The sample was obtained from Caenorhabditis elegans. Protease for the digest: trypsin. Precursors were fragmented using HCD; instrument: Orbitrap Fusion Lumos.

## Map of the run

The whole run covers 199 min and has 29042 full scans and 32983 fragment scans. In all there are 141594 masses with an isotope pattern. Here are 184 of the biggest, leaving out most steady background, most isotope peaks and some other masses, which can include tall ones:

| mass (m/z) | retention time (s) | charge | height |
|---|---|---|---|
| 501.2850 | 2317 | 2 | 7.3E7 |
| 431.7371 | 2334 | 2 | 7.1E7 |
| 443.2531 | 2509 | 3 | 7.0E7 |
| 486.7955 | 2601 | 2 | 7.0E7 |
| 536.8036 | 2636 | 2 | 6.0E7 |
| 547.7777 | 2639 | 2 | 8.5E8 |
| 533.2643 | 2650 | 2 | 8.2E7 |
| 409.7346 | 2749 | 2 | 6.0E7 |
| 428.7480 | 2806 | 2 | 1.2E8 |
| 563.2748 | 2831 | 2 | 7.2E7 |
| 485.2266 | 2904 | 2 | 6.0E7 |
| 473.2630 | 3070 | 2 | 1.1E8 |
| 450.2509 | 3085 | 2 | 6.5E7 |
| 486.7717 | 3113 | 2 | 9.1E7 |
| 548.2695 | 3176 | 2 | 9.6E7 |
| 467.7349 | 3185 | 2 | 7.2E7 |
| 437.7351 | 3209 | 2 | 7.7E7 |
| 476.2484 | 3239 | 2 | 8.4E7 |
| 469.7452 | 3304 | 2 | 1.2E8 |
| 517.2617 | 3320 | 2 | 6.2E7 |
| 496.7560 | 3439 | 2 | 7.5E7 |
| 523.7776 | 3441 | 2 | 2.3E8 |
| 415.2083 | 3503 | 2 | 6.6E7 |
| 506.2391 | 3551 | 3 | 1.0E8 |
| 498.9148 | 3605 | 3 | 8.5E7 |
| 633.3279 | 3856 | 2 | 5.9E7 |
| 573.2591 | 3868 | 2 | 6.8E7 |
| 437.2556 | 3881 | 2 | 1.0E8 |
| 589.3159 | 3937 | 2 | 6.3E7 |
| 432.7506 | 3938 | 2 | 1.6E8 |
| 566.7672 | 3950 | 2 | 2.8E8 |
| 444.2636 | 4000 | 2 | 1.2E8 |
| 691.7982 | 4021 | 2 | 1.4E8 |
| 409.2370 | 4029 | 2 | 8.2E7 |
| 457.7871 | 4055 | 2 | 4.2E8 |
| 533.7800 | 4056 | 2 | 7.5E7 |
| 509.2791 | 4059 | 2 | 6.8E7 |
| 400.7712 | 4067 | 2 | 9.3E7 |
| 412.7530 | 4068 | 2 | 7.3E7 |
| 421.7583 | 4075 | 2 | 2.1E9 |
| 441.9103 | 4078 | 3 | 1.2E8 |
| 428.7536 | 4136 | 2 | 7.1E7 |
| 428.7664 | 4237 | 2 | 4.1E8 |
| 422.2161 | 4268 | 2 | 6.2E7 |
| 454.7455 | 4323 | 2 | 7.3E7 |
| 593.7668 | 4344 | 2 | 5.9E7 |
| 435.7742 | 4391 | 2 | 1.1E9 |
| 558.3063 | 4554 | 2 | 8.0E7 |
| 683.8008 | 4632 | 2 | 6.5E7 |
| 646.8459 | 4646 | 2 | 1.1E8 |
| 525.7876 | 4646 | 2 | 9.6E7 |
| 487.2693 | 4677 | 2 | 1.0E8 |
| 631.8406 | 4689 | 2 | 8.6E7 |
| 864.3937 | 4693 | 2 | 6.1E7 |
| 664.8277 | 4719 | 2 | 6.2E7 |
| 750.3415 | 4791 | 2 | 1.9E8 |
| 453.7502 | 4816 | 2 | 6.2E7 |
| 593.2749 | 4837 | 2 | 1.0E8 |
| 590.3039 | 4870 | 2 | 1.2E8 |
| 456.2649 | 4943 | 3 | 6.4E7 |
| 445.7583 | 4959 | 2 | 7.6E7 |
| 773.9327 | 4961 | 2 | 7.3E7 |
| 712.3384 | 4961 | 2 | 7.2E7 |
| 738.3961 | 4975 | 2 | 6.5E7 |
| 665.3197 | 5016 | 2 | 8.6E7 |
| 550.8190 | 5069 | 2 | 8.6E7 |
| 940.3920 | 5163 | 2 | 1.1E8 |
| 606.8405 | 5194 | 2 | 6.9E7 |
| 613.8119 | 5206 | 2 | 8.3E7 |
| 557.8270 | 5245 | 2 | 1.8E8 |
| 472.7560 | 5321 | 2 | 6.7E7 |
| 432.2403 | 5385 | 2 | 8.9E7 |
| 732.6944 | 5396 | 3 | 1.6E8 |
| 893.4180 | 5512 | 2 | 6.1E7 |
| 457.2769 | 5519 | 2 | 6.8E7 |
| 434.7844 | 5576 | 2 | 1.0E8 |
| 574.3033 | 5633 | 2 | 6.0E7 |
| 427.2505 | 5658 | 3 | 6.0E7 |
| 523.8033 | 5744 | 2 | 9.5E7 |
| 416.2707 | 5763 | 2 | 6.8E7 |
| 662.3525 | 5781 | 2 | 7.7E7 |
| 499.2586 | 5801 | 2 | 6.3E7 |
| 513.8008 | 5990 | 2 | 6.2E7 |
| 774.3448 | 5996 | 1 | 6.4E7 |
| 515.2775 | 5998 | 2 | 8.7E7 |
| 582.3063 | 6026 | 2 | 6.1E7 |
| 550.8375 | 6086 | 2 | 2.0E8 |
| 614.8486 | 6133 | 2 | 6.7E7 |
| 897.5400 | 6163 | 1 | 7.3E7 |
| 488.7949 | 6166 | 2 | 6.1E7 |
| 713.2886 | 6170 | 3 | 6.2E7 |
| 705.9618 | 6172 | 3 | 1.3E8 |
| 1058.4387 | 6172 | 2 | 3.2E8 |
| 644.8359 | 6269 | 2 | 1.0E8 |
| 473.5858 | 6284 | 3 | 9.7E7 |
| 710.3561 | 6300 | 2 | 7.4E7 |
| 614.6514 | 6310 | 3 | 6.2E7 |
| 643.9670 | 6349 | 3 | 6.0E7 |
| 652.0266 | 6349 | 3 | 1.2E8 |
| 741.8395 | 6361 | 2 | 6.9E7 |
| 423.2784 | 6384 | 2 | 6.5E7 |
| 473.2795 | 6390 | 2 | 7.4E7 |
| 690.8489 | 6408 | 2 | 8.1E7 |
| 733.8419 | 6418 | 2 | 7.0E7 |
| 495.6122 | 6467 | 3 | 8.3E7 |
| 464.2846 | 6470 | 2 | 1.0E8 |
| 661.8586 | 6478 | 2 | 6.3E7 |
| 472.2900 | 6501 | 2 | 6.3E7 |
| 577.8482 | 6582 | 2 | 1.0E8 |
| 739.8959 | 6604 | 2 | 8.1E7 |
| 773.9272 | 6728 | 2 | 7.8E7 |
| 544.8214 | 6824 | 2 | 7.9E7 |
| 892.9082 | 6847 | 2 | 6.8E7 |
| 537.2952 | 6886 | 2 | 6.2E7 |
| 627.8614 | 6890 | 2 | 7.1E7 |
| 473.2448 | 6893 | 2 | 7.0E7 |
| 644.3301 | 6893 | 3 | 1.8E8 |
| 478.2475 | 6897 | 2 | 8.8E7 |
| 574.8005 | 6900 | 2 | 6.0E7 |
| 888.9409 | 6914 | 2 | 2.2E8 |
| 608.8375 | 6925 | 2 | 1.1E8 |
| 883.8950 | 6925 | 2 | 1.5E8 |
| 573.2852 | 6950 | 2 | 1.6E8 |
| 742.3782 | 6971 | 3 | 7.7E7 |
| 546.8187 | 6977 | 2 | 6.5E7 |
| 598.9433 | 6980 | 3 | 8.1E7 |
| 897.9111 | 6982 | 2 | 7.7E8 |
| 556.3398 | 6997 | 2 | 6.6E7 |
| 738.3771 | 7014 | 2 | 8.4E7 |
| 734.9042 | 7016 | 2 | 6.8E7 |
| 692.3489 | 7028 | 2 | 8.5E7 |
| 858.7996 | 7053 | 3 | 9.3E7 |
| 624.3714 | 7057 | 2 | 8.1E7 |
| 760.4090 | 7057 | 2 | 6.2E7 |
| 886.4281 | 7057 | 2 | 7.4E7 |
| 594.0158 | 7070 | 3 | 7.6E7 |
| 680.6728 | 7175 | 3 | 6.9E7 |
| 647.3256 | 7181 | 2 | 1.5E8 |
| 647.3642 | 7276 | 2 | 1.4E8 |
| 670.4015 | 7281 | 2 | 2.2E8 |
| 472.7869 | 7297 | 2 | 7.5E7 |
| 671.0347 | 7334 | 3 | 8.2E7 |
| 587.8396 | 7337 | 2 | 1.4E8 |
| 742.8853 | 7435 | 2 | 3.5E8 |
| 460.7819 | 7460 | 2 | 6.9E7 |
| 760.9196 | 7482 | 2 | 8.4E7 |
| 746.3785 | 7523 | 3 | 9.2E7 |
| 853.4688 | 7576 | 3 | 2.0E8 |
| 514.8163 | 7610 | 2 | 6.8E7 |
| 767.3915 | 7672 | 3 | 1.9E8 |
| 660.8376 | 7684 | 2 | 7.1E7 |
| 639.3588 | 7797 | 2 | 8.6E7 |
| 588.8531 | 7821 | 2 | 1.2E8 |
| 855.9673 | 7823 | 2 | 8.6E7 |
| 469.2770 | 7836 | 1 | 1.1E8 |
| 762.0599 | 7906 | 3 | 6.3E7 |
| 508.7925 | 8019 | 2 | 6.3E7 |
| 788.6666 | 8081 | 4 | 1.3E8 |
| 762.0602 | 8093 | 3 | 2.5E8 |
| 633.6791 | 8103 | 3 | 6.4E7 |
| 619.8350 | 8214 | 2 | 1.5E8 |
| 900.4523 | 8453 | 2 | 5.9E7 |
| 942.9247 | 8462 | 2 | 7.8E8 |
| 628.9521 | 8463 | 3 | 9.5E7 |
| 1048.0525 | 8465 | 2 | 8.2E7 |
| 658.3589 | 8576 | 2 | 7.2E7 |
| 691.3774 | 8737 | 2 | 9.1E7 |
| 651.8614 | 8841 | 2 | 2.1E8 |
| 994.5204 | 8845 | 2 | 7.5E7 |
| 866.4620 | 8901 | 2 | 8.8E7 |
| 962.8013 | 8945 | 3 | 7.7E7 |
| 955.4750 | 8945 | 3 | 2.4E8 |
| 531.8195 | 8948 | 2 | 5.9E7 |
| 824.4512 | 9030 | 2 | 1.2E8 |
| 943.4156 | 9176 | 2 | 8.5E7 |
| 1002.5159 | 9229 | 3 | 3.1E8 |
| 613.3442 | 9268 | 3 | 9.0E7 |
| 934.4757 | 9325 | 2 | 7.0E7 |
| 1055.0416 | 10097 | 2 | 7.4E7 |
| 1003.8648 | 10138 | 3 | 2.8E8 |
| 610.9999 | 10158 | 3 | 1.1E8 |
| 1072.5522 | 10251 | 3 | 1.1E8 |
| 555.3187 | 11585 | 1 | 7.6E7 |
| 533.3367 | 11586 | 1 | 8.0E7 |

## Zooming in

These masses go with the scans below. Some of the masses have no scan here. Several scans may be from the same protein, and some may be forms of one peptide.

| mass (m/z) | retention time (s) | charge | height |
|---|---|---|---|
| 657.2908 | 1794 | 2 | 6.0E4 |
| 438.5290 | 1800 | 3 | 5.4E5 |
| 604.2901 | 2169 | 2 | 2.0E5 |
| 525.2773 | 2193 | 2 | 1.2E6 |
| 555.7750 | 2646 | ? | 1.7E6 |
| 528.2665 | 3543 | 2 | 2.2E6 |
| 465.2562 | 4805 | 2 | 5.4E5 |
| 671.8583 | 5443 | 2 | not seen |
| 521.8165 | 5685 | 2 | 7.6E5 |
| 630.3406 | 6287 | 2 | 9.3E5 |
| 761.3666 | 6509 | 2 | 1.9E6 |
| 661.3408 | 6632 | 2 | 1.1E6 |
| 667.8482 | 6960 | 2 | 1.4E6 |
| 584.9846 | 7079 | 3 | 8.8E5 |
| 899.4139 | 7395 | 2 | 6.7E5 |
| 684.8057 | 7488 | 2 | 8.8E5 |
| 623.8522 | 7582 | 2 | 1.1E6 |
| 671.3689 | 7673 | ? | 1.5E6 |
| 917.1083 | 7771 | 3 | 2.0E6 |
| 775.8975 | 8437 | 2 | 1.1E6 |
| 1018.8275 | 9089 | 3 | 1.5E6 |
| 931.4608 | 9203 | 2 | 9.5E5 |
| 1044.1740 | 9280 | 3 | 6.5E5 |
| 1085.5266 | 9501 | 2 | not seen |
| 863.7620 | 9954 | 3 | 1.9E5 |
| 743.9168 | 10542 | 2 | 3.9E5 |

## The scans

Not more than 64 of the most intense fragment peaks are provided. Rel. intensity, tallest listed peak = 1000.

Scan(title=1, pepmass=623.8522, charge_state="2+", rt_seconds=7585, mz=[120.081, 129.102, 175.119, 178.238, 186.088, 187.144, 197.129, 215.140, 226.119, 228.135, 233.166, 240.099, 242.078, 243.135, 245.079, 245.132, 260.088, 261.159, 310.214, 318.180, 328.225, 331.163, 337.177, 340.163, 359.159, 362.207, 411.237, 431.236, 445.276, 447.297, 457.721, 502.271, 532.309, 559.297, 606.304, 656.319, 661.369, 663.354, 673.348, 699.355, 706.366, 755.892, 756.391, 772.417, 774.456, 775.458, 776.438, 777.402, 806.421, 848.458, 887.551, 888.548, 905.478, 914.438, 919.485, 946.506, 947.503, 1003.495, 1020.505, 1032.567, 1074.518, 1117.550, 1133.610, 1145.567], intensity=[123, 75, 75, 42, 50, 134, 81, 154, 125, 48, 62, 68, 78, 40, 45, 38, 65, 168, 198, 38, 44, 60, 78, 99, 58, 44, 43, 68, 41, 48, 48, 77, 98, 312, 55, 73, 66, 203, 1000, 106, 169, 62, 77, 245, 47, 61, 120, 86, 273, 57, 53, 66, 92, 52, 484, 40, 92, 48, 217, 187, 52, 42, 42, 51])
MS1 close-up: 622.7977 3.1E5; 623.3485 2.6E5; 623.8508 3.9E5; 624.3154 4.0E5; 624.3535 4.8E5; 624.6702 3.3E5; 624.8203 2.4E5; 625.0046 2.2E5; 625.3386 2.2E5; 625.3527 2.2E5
Shortlist:
* LTIFVPQIC(+57.02)R (firm, 99%)
From: Sensory neuron membrane protein 2 (scav-3, Q9XTT3)
Peak labels: imm(F) = 120.081, y1 = 175.119, a2 = 187.144, b2-H2O = 197.129, b2 = 215.140, PQ internal = 226.119, IF-CO internal = 233.166, IF internal = 261.159, b3-H2O = 310.214, b3 = 328.225, y5++ = 337.177, TIF internal = 362.207, y5-NH3 = 656.319, y5 = 673.348, y6 = 772.417, y7 = 919.485, y8 = 1032.567, y9 = 1133.610

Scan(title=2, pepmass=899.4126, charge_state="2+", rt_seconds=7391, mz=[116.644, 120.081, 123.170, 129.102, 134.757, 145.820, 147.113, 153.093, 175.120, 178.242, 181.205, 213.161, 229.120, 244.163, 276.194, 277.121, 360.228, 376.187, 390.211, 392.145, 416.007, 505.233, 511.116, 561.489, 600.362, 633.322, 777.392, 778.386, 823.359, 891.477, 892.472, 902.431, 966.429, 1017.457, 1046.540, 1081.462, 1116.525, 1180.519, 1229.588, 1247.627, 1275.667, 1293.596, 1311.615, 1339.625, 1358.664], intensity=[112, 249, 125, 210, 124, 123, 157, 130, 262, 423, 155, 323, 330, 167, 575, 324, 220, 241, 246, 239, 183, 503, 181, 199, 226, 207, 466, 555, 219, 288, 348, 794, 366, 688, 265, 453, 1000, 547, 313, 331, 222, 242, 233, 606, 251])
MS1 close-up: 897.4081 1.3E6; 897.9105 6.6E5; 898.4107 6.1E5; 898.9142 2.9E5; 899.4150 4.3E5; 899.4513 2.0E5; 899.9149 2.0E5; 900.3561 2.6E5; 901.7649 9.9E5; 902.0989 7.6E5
Shortlist:
* LDFEIVDGM(+15.99)ESEIER (firm, 99%)
From: Choline/carnitine acyltransferase domain-containing protein (cpt-5, G5EG54)
Peak labels: imm(F) = 120.081, y1 = 175.120, b2 = 229.120, b3 = 376.187, DFE internal = 392.145, b4 = 505.233, y5 = 633.322, y8-CH4SO = 902.431, y8 = 966.429, y9-CH4SO = 1017.457, y9 = 1081.462, y10-CH4SO = 1116.525, y10 = 1180.519, y11 = 1293.596

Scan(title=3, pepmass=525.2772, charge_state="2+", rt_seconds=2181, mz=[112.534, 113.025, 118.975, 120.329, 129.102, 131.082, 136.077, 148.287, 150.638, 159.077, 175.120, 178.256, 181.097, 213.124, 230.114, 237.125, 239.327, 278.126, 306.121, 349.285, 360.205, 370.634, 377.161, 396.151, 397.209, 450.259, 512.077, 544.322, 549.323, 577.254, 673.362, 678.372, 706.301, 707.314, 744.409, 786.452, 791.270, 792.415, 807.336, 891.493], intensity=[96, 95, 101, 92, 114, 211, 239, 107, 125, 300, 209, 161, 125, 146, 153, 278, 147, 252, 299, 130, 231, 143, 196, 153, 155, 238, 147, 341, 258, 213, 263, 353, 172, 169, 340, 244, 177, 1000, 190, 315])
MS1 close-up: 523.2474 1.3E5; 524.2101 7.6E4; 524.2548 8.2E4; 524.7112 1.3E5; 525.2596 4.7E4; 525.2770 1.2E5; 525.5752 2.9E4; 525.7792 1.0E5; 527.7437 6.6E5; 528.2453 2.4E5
Shortlist:
* SAVNEVTTTK (firm, 99%)
From: Protein SUP-1 (sup-1, Q9XWU2)
Peak labels: y1-H2O = 129.102, a2 = 131.082, b2 = 159.077, y4 = 450.259, y5 = 549.323, y6 = 678.372, y7 = 792.415

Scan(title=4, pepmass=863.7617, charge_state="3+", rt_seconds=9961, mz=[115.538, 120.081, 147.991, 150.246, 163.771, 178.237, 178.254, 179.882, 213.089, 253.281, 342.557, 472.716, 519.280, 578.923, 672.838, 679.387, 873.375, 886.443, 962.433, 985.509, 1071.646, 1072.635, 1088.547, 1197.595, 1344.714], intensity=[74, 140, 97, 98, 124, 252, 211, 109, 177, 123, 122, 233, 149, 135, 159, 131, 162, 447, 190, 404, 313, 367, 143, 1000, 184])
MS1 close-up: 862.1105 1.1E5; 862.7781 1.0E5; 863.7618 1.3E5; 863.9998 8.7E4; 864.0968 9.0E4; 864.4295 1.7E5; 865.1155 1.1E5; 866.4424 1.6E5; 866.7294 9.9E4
Shortlist:
* TMLAM(+15.99)PETALGLFPDVGGSYFLSR (speculative, 35%)
* TM(+15.99)LAMPETALGLFPDVGGSYFLSR (speculative, 25%)
* something else (tentative, 40%)
From: 3-hydroxyisobutyryl-CoA hydrolase, mitochondrial (hach-1, Q19278), if the peptide is right
Peak labels for the first candidate: imm(F) = 120.081, PD internal = 213.089, y12++ = 672.838, b8-H2O = 873.375, y8 = 886.443, b9 = 962.433, y9 = 985.509, y11 = 1197.595

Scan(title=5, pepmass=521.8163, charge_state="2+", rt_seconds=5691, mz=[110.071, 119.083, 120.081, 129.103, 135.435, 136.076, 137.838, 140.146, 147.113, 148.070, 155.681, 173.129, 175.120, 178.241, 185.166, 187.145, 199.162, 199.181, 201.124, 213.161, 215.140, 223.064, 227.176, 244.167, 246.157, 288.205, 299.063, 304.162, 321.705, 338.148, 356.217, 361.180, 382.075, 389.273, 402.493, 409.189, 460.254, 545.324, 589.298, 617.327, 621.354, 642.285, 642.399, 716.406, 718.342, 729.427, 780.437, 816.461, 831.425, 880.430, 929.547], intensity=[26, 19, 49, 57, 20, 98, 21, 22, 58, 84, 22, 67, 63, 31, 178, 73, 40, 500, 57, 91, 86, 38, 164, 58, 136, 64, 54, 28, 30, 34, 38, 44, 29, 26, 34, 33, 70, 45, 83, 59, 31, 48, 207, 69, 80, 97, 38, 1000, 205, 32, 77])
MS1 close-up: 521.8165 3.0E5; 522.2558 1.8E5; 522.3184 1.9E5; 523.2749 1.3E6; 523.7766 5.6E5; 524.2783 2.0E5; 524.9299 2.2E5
Shortlist:
* IISSPLGISR (firm, 98%)
From: Nuclear pore complex protein 15 (npp-15, P34343)
Peak labels: IS-CO internal = 173.129, y1 = 175.120, a2 = 199.181, IS internal = 201.124, b2 = 227.176, y6++ = 321.705, y7-H2O++ = 356.217, y6 = 642.399, y7 = 729.427, y8 = 816.461, y9 = 929.547

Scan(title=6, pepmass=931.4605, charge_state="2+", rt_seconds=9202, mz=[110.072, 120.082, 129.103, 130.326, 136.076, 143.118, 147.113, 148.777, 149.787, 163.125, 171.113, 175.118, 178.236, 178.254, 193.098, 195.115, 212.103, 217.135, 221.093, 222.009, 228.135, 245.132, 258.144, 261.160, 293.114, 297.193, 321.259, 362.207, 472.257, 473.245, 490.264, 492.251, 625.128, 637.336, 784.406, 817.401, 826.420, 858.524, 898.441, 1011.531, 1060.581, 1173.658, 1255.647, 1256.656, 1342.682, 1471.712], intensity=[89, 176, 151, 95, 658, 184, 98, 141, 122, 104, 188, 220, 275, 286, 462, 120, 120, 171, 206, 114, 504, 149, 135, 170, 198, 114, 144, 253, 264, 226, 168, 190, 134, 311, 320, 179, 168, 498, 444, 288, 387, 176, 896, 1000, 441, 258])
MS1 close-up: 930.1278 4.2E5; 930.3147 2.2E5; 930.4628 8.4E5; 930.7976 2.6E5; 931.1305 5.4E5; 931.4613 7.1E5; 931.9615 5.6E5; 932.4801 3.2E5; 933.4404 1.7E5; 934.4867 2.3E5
Shortlist:
* GLGYESPFLNFFQSQK (firm, 99%)
From: Choline/carnitine acyltransferase domain-containing protein (cpt-5, G5EG54)
Peak labels: imm(F) = 120.082, y1-H2O = 129.103, imm(Y) = 136.076, a2 = 143.118, y1 = 147.113, b2 = 171.113, GY-CO internal = 193.098, PF-CO internal = 217.135, GY internal = 221.093, b3 = 228.135, PF internal = 245.132, y2-NH3 = 258.144, FL internal = 261.160, YE internal = 293.114, y3 = 362.207, y4-H2O = 472.257, y4 = 490.264, y5 = 637.336, y6 = 784.406, y7 = 898.441, y8 = 1011.531, y10 = 1255.647, y10 isotope = 1256.656, y11 = 1342.682, y12 = 1471.712

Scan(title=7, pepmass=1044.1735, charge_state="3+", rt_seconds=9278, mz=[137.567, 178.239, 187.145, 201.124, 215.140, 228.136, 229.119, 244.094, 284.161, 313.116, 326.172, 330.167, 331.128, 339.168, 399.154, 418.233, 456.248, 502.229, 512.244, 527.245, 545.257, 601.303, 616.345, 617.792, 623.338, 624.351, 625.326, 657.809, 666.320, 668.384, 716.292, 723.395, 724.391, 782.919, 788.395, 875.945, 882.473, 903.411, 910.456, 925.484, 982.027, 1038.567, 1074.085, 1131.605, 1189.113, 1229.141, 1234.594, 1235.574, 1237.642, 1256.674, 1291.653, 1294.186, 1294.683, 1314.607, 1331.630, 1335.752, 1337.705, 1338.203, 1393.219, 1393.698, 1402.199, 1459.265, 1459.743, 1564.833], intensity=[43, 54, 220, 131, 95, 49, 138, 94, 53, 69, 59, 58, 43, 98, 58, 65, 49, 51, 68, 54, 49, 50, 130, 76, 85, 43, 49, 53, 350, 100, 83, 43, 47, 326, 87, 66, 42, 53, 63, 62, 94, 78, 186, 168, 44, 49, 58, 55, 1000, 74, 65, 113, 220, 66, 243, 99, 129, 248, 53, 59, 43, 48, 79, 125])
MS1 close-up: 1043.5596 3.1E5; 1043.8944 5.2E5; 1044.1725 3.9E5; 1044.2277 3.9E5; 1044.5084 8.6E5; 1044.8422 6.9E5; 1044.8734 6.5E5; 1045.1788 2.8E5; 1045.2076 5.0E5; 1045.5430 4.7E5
Shortlist:
* DILNPVETLTVSETSAEPPSFDGN(+0.98)GINNAK (good, 85%)
* something else (speculative, 15%)
From: Eukaryotic translation initiation factor 3 subunit D (eif-3.D, P30642)
Peak labels: a2 = 201.124, b2 = 229.119, PVE internal = 326.172, VET internal = 330.167, b4 = 456.248, y6 = 616.345, y12++ = 617.792, y13-NH3++ = 657.809, y13++ = 666.320, y8 = 788.395, y13-NH3 = 1314.607, y13 = 1331.630

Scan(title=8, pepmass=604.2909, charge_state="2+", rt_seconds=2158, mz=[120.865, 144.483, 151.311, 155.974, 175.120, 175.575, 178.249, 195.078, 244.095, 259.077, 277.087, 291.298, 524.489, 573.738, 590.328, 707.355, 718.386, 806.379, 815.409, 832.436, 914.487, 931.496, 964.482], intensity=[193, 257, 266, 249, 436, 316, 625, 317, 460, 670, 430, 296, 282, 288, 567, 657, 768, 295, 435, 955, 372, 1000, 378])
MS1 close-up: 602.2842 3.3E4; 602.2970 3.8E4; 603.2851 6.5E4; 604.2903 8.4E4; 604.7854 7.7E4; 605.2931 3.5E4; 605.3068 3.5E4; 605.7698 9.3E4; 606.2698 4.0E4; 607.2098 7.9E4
Shortlist:
* EM(+15.99)VNQSTNLR (firm, 99%)
From: Eukaryotic translation initiation factor 3 subunit D (eif-3.D, P30642)
Peak labels: y1 = 175.120, b2-H2O = 259.077, b2 = 277.087, y5 = 590.328, y6 = 718.386, y7-NH3 = 815.409, y7 = 832.436, y8-NH3 = 914.487, y8 = 931.496

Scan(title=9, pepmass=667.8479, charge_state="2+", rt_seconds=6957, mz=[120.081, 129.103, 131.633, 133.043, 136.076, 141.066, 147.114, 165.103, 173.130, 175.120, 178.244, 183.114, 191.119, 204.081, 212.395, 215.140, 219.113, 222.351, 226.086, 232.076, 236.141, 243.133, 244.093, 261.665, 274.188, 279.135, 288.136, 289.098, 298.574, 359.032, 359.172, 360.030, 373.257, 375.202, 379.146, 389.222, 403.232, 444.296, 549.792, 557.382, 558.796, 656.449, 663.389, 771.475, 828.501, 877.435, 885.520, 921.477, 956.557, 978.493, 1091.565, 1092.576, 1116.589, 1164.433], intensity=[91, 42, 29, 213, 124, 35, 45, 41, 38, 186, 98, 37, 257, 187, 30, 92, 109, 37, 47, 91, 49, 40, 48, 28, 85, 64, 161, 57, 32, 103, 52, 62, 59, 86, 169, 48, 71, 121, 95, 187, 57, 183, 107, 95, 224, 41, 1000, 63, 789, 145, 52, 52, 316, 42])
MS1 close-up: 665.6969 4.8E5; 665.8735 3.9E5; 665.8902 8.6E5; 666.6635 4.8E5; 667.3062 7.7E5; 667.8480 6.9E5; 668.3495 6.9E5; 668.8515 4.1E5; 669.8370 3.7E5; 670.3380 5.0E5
Shortlist:
* AFC(+57.02)AGGDVLAVVR (firm, 99%)
From: 3-hydroxyisobutyryl-CoA hydrolase, mitochondrial (hach-1, Q19278)
Peak labels: imm(F) = 120.081, imm(C(cam)) = 133.043, y1 = 175.120, a2 = 191.119, C(+57.02)A-CO internal = 204.081, b2 = 219.113, C(+57.02)A internal = 232.076, y2 = 274.188, C(+57.02)AG internal = 289.098, y3 = 373.257, b3 = 379.146, y4 = 444.296, y11-H2O++ = 549.792, y5 = 557.382, y11++ = 558.796, y6 = 656.449, y7 = 771.475, y8 = 828.501, y9 = 885.520, y10 = 956.557, y11 = 1116.589

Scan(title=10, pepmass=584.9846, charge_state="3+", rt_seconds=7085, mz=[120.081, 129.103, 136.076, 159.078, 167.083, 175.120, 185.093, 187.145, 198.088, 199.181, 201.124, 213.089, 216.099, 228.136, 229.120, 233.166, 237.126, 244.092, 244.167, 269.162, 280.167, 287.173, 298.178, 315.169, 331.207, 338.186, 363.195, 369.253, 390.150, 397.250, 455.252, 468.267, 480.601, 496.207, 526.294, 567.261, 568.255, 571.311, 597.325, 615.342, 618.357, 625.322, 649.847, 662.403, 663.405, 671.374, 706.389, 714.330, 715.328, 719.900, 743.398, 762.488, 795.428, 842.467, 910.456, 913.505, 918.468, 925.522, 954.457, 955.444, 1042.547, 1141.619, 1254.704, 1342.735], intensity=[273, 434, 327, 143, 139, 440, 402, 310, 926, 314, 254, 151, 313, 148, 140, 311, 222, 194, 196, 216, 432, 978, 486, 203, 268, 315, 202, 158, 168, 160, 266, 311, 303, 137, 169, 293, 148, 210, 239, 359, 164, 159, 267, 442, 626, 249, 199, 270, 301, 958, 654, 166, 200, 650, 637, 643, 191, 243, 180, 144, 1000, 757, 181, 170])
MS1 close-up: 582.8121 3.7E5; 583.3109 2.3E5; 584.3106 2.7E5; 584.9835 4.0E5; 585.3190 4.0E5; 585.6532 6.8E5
Shortlist:
* ASGVPSIVEAVQFHGVR (firm, 99%)
From: SAM50-like protein gop-3 (gop-3, P46576)
Peak labels: imm(F) = 120.081, b2 = 159.078, PS-H2O internal = 167.083, y1 = 175.120, PS internal = 185.093, b3-H2O = 198.088, SI internal = 201.124, b3 = 216.099, VQ internal = 228.136, VE internal = 229.120, PSI-H2O internal = 280.167, a4 = 287.173, PSI internal = 298.178, b4 = 315.169, y3 = 331.207, VPSI internal = 397.250, y4 = 468.267, y10++ = 571.311, PSIVEA internal = 597.325, y5 = 615.342, y12++ = 671.374, y13++ = 719.900, y6 = 743.398, y7 = 842.467, y8 = 913.505, y9 = 1042.547, y10 = 1141.619, y11 = 1254.704

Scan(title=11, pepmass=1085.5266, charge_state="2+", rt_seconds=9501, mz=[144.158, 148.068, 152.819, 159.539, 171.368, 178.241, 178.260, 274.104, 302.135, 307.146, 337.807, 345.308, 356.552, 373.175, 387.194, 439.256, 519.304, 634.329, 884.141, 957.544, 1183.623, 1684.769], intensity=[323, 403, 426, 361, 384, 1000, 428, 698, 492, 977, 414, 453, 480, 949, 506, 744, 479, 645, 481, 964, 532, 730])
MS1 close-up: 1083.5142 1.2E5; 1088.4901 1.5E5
Shortlist:
* VSDALFDGYEDPIIDIVC(+57.02)K as its M+1 isotope (good, 90%)
From: Sensory neuron membrane protein 2 (scav-3, Q9XTT3)
Peak labels: SDA internal = 274.104, b3 = 302.135, y2 = 307.146, b4 = 373.175, SDAL internal = 387.194, DPII internal = 439.256, y4 = 519.304, y5 = 634.329, y8 = 957.544, y10-H2O = 1183.623

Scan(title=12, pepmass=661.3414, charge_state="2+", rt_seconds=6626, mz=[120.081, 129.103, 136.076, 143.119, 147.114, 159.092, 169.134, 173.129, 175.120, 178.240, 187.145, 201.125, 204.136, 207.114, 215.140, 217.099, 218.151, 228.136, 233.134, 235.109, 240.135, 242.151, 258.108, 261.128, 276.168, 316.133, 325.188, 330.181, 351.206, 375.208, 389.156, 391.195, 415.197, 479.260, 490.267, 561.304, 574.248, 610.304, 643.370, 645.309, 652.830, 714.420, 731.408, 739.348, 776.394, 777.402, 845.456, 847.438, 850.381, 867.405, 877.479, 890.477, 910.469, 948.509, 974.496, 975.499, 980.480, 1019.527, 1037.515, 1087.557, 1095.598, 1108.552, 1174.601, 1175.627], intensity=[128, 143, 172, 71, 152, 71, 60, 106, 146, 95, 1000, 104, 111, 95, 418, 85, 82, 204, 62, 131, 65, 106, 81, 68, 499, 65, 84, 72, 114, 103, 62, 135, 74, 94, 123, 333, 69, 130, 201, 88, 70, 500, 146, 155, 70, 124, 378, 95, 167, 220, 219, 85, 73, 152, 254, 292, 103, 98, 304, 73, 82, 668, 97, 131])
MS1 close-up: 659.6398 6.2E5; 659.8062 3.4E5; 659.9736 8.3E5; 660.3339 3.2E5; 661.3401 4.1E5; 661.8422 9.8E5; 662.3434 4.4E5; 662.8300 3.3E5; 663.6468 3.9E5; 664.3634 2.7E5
Shortlist:
* FSLENAVAVDTR (firm, 99%)
From: SAM50-like protein gop-3 (gop-3, P46576)
Peak labels: imm(F) = 120.081, y1 = 175.120, a2 = 207.114, b2-H2O = 217.099, b2 = 235.109, AVA internal = 242.151, y2 = 276.168, b3-H2O = 330.181, y3 = 391.195, y4 = 490.267, y5 = 561.304, b5-NH3 = 574.248, precursor-NH3++ = 652.830, y7 = 731.408, y8 = 845.456, y9 = 974.496, y9 isotope = 975.499

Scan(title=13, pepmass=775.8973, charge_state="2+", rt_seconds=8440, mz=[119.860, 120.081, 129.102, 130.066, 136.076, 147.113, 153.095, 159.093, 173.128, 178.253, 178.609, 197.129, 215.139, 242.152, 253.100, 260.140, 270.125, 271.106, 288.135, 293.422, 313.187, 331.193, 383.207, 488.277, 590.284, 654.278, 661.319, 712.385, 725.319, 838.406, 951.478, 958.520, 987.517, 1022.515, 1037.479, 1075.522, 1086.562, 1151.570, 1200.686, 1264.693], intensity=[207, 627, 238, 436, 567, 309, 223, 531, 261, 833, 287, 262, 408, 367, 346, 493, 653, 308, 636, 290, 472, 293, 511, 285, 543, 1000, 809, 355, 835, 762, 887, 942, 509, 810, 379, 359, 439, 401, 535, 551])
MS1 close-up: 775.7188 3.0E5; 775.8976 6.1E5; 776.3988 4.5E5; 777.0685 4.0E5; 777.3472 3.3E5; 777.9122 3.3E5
Shortlist:
* WTLQALLAGSDTM(+15.99)K (firm, 99%)
From: Eukaryotic translation initiation factor 3 subunit D (eif-3.D, P30642)
Peak labels: y1-H2O = 129.102, y1 = 147.113, imm(W) = 159.093, LAG internal = 242.152, a2 = 260.140, b2-H2O = 270.125, b2 = 288.135, LQA internal = 313.187, b3-H2O = 383.207, y6 = 654.278, y7-CH4SO = 661.319, y7 = 725.319, y8 = 838.406, y9 = 951.478, y10-CH4SO = 958.520, y10 = 1022.515

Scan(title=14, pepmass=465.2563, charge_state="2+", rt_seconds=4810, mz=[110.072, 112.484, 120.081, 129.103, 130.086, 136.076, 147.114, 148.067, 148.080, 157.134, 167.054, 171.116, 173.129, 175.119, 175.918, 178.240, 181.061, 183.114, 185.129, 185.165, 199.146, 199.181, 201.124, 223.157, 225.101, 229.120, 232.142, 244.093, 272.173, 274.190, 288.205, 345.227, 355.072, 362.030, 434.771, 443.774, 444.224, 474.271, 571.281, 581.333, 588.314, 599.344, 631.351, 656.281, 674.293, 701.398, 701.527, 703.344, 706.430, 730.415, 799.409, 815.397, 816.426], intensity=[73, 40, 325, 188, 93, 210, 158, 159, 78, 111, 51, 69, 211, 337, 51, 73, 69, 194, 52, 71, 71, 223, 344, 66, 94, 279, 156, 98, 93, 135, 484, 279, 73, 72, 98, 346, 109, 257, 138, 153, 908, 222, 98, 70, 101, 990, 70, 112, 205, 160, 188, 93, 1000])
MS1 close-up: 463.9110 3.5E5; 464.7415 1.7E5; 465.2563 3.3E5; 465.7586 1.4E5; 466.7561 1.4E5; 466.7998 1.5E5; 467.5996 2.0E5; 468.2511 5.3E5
Shortlist:
* LDINEGLR (firm, 99%)
From: Protein kinase C-like 3 (pkc-3, Q19266)
Peak labels: GL internal = 171.116, y1 = 175.119, a2 = 201.124, b2 = 229.120, NE internal = 244.093, y2 = 288.205, y3 = 345.227, y4 = 474.271, y5-NH3 = 571.281, y5 = 588.314, y6 = 701.398, y7 = 816.426

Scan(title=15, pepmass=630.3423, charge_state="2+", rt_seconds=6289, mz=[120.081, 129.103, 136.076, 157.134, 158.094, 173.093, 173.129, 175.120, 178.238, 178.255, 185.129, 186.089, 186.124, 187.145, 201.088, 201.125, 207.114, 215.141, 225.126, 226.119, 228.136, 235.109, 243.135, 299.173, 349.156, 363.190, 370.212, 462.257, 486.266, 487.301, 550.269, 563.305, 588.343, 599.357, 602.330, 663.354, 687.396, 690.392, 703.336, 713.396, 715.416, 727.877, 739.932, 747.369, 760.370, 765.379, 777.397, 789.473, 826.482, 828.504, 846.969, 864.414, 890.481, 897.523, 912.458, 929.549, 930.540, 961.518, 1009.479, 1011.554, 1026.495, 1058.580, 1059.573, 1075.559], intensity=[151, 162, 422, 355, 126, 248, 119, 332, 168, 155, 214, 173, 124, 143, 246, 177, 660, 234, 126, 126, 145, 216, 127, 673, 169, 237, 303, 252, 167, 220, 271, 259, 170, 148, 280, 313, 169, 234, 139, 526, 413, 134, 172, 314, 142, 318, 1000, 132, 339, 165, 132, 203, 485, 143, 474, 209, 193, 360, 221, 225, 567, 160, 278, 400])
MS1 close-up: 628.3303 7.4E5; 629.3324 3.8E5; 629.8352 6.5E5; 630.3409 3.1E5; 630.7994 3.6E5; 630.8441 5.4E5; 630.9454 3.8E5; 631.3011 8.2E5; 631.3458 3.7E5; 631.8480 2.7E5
Shortlist:
* ALNALNLEM(+15.99)VR (firm, 99%)
From: 3-hydroxyisobutyryl-CoA hydrolase, mitochondrial (hach-1, Q19278)
Peak labels: a2 = 157.134, y1-NH3 = 158.094, y1 = 175.120, b2 = 185.129, b3 = 299.173, b4 = 370.212, y4 = 550.269, y5-CH4SO = 599.357, y5 = 663.354, y6-CH4SO = 713.396, y6-NH3 = 760.370, y6 = 777.397, y7-CH4SO = 826.482, y7 = 890.481, y8-CH4SO = 897.523, y8 = 961.518, y9 = 1075.559

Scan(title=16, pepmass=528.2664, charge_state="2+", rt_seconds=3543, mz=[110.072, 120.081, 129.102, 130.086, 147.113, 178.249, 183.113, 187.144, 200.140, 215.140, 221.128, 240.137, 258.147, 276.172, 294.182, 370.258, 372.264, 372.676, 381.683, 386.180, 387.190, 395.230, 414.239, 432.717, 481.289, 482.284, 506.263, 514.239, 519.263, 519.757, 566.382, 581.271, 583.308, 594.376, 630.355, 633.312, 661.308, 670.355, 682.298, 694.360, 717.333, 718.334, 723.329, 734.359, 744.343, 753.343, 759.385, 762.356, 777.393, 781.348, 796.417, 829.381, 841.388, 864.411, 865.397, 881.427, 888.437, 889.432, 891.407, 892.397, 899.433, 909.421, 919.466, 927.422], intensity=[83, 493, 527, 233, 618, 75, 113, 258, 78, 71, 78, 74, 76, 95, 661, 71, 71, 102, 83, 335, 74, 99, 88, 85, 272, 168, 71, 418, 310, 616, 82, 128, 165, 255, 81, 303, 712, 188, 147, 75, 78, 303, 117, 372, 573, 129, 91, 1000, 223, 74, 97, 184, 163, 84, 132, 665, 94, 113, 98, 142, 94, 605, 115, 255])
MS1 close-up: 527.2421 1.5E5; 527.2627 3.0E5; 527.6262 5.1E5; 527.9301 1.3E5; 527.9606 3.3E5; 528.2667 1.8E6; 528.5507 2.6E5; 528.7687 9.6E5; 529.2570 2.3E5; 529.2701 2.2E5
Shortlist:
* RNDAGFTFK (firm, 99%)
From: Eukaryotic translation initiation factor 3 subunit D (eif-3.D, P30642)
Peak labels: imm(F) = 120.081, y1-H2O = 129.102, y1-NH3 = 130.086, y1 = 147.113, y2-H2O = 276.172, y2 = 294.182, b7-H2O++ = 372.676, b7++ = 381.683, b3 = 386.180, y3 = 395.230, b5 = 514.239, precursor-H2O++ = 519.263, precursor-NH3++ = 519.757, a6 = 633.312, b6 = 661.308, y6 = 670.355, a7 = 734.359, b7-H2O = 744.343, b7 = 762.356, y8-H2O = 881.427, b8-H2O = 891.407, b8-NH3 = 892.397, y8 = 899.433, b8 = 909.421
Probably mixed in: RVPQLVEEEEKPK, charge 3, m/z 527.63; its peaks: y3 = 372.264, b4 = 481.289, b5 = 594.376, y7 = 888.437

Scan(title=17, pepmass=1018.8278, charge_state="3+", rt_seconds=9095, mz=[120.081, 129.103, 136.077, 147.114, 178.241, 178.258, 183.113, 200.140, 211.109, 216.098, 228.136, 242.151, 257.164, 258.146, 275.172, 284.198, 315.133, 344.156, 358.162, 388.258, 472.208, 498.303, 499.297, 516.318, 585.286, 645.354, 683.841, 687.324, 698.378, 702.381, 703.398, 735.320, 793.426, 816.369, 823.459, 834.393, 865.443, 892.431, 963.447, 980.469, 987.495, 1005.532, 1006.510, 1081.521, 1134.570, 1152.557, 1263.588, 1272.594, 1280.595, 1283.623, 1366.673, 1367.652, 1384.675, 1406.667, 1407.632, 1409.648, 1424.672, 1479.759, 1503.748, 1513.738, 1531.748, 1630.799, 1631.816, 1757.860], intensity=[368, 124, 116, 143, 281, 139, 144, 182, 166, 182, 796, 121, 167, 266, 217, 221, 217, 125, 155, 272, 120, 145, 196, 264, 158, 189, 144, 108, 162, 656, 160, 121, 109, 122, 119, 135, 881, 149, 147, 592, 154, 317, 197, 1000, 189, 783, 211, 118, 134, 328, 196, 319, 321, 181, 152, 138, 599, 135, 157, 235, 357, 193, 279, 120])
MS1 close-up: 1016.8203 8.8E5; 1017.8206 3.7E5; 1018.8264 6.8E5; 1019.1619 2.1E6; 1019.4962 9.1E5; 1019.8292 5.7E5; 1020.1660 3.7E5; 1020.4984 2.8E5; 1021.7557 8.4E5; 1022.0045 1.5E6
Shortlist:
* LNLDEIVAHYDTFVGSQATDYGEQLQK (firm, 99%)
From: Reticulocalbin-3 (calu-1, G5EBH7)
Peak labels: imm(F) = 120.081, y1-H2O = 129.103, imm(Y) = 136.077, y1 = 147.114, a2 = 200.140, b2-NH3 = 211.109, SQ internal = 216.098, b2 = 228.136, QL internal = 242.151, y2-NH3 = 258.146, y2 = 275.172, IVA internal = 284.198, GEQ internal = 315.133, GSQA internal = 344.156, LDE internal = 358.162, y3 = 388.258, NLDE internal = 472.208, y4-H2O = 498.303, y4-NH3 = 499.297, y4 = 516.318, b5 = 585.286, y5 = 645.354, b12-H2O++ = 683.841, b6 = 698.378, y6 = 702.381, y7 = 865.443, y8-NH3 = 963.447, y8 = 980.469, b18++ = 987.495, b9 = 1005.532, y9 = 1081.521, y10 = 1152.557, y11-NH3 = 1263.588, y11 = 1280.595, b11 = 1283.623, b12-H2O = 1366.673, y12 = 1367.652, b12 = 1384.675, y13-H2O = 1406.667, y13-NH3 = 1407.632, y13 = 1424.672, a13 = 1503.748, b13-H2O = 1513.738, b13 = 1531.748, b14 = 1630.799, b14 isotope = 1631.816, b16-NH3 = 1757.860

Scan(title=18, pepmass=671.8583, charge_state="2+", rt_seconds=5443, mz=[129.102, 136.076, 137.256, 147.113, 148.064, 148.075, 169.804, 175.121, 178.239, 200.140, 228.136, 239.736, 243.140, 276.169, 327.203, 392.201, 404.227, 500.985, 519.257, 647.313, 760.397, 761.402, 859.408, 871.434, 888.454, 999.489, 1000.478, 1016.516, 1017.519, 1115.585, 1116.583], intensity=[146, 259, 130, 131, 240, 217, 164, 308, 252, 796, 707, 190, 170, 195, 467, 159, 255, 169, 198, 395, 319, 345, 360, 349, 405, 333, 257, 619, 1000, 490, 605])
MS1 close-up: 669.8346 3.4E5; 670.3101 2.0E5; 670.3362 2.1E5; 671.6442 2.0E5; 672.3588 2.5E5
Shortlist:
* NLVQQLQDTQR (firm, 99%)
From: SAM50-like protein gop-3 (gop-3, P46576)
Peak labels: y1 = 175.121, a2 = 200.140, b2 = 228.136, b3 = 327.203, y3 = 404.227, y4 = 519.257, y5 = 647.313, y6 = 760.397, y7-NH3 = 871.434, y7 = 888.454, y8-NH3 = 999.489, y8 = 1016.516, y9 = 1115.585, y9 isotope = 1116.583

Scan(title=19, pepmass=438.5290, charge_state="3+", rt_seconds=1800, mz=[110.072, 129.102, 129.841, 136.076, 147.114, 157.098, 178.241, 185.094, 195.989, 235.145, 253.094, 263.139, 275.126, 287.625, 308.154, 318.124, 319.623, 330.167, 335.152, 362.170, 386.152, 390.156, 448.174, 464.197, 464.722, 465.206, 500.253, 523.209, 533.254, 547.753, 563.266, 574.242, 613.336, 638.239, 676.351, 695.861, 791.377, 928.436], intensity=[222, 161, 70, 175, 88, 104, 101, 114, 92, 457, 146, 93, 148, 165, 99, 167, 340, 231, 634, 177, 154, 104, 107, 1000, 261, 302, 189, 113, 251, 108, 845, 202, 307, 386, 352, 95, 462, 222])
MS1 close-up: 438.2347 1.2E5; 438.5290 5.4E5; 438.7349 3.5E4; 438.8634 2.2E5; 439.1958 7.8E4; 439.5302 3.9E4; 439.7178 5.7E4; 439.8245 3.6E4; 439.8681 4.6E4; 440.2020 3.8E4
Shortlist:
* TM(+15.99)HHDIVEC(+57.02)R (firm, 99%)
From: Nematode cuticle collagen N-terminal domain-containing protein (col-119, Q18799)
Peak labels: imm(H) = 110.072, b2-CH4SO = 185.094, HD internal = 253.094, HH internal = 275.126, y2-NH3 = 318.124, b5++ = 319.623, y5-NH3++ = 330.167, y2 = 335.152, b3 = 386.152, HHD internal = 390.156, y3 = 464.197, y7++ = 464.722, b4 = 523.209, y8++ = 533.254, y4 = 563.266, b5-CH4SO = 574.242, b5 = 638.239, y5 = 676.351, y6 = 791.377, y7 = 928.436

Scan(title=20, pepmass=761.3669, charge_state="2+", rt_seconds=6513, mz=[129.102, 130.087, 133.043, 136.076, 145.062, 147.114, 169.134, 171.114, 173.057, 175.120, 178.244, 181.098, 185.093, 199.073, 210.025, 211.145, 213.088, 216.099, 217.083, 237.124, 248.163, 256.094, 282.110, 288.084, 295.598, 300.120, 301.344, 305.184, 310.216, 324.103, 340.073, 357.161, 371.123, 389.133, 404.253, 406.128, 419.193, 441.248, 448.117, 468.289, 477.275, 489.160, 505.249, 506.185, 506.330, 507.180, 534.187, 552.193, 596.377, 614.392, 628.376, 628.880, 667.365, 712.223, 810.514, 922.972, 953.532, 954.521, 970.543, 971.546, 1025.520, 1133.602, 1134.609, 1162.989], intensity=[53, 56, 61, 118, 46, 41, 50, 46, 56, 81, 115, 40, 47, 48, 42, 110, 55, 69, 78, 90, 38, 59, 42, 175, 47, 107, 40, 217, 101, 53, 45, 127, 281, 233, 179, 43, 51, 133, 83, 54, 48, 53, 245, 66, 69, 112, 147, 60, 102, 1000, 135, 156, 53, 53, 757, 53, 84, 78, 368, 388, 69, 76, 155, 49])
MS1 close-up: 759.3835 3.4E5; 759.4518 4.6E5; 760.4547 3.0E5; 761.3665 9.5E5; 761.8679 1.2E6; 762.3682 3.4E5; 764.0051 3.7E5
Shortlist:
* DGDTYC(+57.02)PVPLVGTK (firm, 99%)
From: Protein SUP-1 (sup-1, Q9XWU2)
Peak labels: y1-H2O = 129.102, y1-NH3 = 130.087, imm(C(cam)) = 133.043, imm(Y) = 136.076, a2 = 145.062, y1 = 147.114, b2 = 173.057, DT-H2O internal = 199.073, PL internal = 211.145, DT internal = 217.083, y2 = 248.163, b3 = 288.084, y3 = 305.184, VPL internal = 310.216, YC(+57.02) internal = 324.103, C(+57.02)PV internal = 357.161, b4-H2O = 371.123, b4 = 389.133, y4 = 404.253, b5-H2O = 534.187, b5 = 552.193, y6-H2O = 596.377, y6 = 614.392, b6 = 712.223, y8 = 810.514, y9 = 970.543, y9 isotope = 971.546, y10 = 1133.602

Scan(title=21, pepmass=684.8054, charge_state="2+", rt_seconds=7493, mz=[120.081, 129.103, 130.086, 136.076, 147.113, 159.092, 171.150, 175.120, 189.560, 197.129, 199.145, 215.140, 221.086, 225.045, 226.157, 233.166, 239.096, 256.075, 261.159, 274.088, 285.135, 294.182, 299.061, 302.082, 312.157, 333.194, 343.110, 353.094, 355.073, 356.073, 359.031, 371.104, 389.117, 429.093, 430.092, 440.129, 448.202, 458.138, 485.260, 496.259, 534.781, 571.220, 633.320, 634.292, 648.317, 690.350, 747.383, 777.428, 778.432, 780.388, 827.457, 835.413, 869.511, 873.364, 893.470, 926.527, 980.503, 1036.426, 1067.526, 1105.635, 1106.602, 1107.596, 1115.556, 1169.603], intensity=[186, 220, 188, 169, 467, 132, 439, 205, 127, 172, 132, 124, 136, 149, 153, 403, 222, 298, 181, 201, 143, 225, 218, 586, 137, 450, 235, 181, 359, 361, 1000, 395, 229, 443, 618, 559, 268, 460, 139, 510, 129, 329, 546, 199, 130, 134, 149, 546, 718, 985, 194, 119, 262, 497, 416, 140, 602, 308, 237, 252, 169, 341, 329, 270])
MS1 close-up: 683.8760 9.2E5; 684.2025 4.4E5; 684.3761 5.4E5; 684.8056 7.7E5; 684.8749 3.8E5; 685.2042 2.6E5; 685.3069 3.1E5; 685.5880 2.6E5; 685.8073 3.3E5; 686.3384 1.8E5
Shortlist:
* C(+39.99)GTSSIFHYWK (fair, 70%)
* something else (speculative, 30%)
From: Protein SUP-1 (sup-1, Q9XWU2), if the peptide is right
Peak labels: imm(F) = 120.081, y1-H2O = 129.103, y1-NH3 = 130.086, imm(Y) = 136.076, y1 = 147.113, imm(W) = 159.092, a3 = 274.088, b3 = 302.082, y2 = 333.194, b4-H2O = 371.104, b4 = 389.117, FHY internal = 448.202, b5-H2O = 458.138, y3 = 496.259, b6-H2O = 571.220, y4 = 633.320, y5 = 780.388, b8 = 873.364, y6 = 893.470, y7 = 980.503, b9 = 1036.426, y8 = 1067.526

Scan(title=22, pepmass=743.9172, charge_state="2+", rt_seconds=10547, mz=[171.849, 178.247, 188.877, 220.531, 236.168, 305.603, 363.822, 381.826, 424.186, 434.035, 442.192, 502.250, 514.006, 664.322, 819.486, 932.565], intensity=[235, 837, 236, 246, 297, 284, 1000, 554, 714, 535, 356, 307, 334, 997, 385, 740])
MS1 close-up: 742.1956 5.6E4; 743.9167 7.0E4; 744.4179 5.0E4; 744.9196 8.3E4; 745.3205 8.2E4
Shortlist: not identified

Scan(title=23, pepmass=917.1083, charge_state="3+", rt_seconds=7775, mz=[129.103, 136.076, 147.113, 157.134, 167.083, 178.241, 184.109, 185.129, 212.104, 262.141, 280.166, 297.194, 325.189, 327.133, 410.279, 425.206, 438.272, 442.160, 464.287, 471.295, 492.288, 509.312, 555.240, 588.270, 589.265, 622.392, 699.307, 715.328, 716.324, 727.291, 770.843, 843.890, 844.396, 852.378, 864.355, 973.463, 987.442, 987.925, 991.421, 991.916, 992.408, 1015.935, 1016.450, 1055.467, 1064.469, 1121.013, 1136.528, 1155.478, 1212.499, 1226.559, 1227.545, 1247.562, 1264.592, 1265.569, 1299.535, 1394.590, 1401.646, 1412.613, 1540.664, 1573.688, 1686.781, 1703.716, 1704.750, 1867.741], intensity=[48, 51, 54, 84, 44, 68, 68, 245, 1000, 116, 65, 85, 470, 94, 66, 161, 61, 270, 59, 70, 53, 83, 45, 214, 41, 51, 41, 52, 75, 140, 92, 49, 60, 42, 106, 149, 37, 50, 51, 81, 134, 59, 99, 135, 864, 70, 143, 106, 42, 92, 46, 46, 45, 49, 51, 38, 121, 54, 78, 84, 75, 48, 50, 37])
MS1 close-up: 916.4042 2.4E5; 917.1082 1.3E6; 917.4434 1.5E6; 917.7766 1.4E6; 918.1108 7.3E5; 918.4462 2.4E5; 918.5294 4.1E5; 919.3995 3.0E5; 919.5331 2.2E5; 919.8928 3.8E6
Shortlist:
* LALPNIPGGDDIGDHQYGSLQYYDK (firm, 99%)
From: Eukaryotic translation initiation factor 3 subunit D (eif-3.D, P30642)
Peak labels: y1-H2O = 129.103, imm(Y) = 136.076, y1 = 147.113, a2 = 157.134, PN-CO internal = 184.109, b2 = 185.129, PN internal = 212.104, y2 = 262.141, LPN internal = 325.189, YY internal = 327.133, y3 = 425.206, LPNI internal = 438.272, YYD internal = 442.160, b5-NH3 = 492.288, b5 = 509.312, PGGDDI internal = 555.240, y4 = 588.270, b6 = 622.392, y5-NH3 = 699.307, y5 = 716.324, y14++ = 843.890, y14++ isotope = 844.396, y8 = 973.463, y17++ = 987.442, y18++ = 1015.935, y19-H2O++ = 1055.467, y19++ = 1064.469, y20++ = 1121.013, y9 = 1136.528, y22++ = 1226.559, y10-NH3 = 1247.562, y10 = 1264.592, y11 = 1401.646, y13 = 1573.688, y14 = 1686.781

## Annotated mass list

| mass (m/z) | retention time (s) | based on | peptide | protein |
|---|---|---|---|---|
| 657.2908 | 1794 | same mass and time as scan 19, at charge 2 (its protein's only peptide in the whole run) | TM(+15.99)HHDIVEC(+57.02)R | col-119 (rests on one peptide) |
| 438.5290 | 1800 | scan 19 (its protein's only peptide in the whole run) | TM(+15.99)HHDIVEC(+57.02)R | col-119 (rests on one peptide) |
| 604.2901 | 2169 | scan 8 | EM(+15.99)VNQSTNLR | eif-3.D |
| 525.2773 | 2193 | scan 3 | SAVNEVTTTK | sup-1 |
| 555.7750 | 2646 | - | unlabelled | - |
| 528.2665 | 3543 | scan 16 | RNDAGFTFK | eif-3.D |
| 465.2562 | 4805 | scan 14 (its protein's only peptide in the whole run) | LDINEGLR | pkc-3 (rests on one peptide) |
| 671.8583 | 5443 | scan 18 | NLVQQLQDTQR | gop-3 |
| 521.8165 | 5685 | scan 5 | IISSPLGISR | npp-15 |
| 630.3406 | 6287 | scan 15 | ALNALNLEM(+15.99)VR | hach-1 |
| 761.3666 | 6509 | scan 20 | DGDTYC(+57.02)PVPLVGTK | sup-1 |
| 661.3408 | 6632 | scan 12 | FSLENAVAVDTR | gop-3 |
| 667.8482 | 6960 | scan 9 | AFC(+57.02)AGGDVLAVVR | hach-1 |
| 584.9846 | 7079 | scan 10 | ASGVPSIVEAVQFHGVR | gop-3 |
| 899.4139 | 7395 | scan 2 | LDFEIVDGM(+15.99)ESEIER | cpt-5 |
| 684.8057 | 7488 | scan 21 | C(+39.99)GTSSIFHYWK (uncertain) | sup-1, if the peptide is right |
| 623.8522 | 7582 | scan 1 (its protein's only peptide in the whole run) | LTIFVPQIC(+57.02)R | scav-3 (rests on one peptide) |
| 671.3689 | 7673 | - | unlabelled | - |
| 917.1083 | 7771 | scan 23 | LALPNIPGGDDIGDHQYGSLQYYDK | eif-3.D |
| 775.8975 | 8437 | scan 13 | WTLQALLAGSDTM(+15.99)K | eif-3.D |
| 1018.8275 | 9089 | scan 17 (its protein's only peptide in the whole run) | LNLDEIVAHYDTFVGSQATDYGEQLQK | calu-1 (rests on one peptide) |
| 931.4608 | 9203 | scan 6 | GLGYESPFLNFFQSQK | cpt-5 |
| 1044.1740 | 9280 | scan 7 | DILNPVETLTVSETSAEPPSFDGN(+0.98)GINNAK | eif-3.D |
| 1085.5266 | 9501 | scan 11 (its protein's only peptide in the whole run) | VSDALFDGYEDPIIDIVC(+57.02)K as its M+1 isotope | scav-3 (rests on one peptide) |
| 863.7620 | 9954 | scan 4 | TMLAM(+15.99)PETALGLFPDVGGSYFLSR (only a guess) | hach-1, if the peptide is right |
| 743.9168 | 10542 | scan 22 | unlabelled | - |

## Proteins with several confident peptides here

- Scans 1 and 11: 2 peptides of Sensory neuron membrane protein 2 (scav-3, Q9XTT3). These scans cover residues 191-209 and 295-304 of its 534 residues.
- Scans 2 and 6: 2 peptides of Choline/carnitine acyltransferase domain-containing protein (cpt-5, G5EG54). These scans cover residues 489-503 and 637-652 of its 735 residues.
- Scans 3 and 20: 2 peptides of Protein SUP-1 (sup-1, Q9XWU2). These scans cover residues 25-48 of its 103 residues. Scan 21 may belong here too.
- Scans 7, 8, 13, 16 and 23: 5 peptides of Eukaryotic translation initiation factor 3 subunit D (eif-3.D, P30642). These scans cover residues 124-133, 199-223, 305-334, 354-362 and 462-475 of its 570 residues.
- Scans 9 and 15: 2 peptides of 3-hydroxyisobutyryl-CoA hydrolase, mitochondrial (hach-1, Q19278). These scans cover residues 54-64 and 91-103 of its 386 residues. Scan 4 may belong here too.
- Scans 10, 12 and 18: 3 peptides of SAM50-like protein gop-3 (gop-3, P46576). These scans cover residues 16-32, 233-244 and 378-388 of its 434 residues.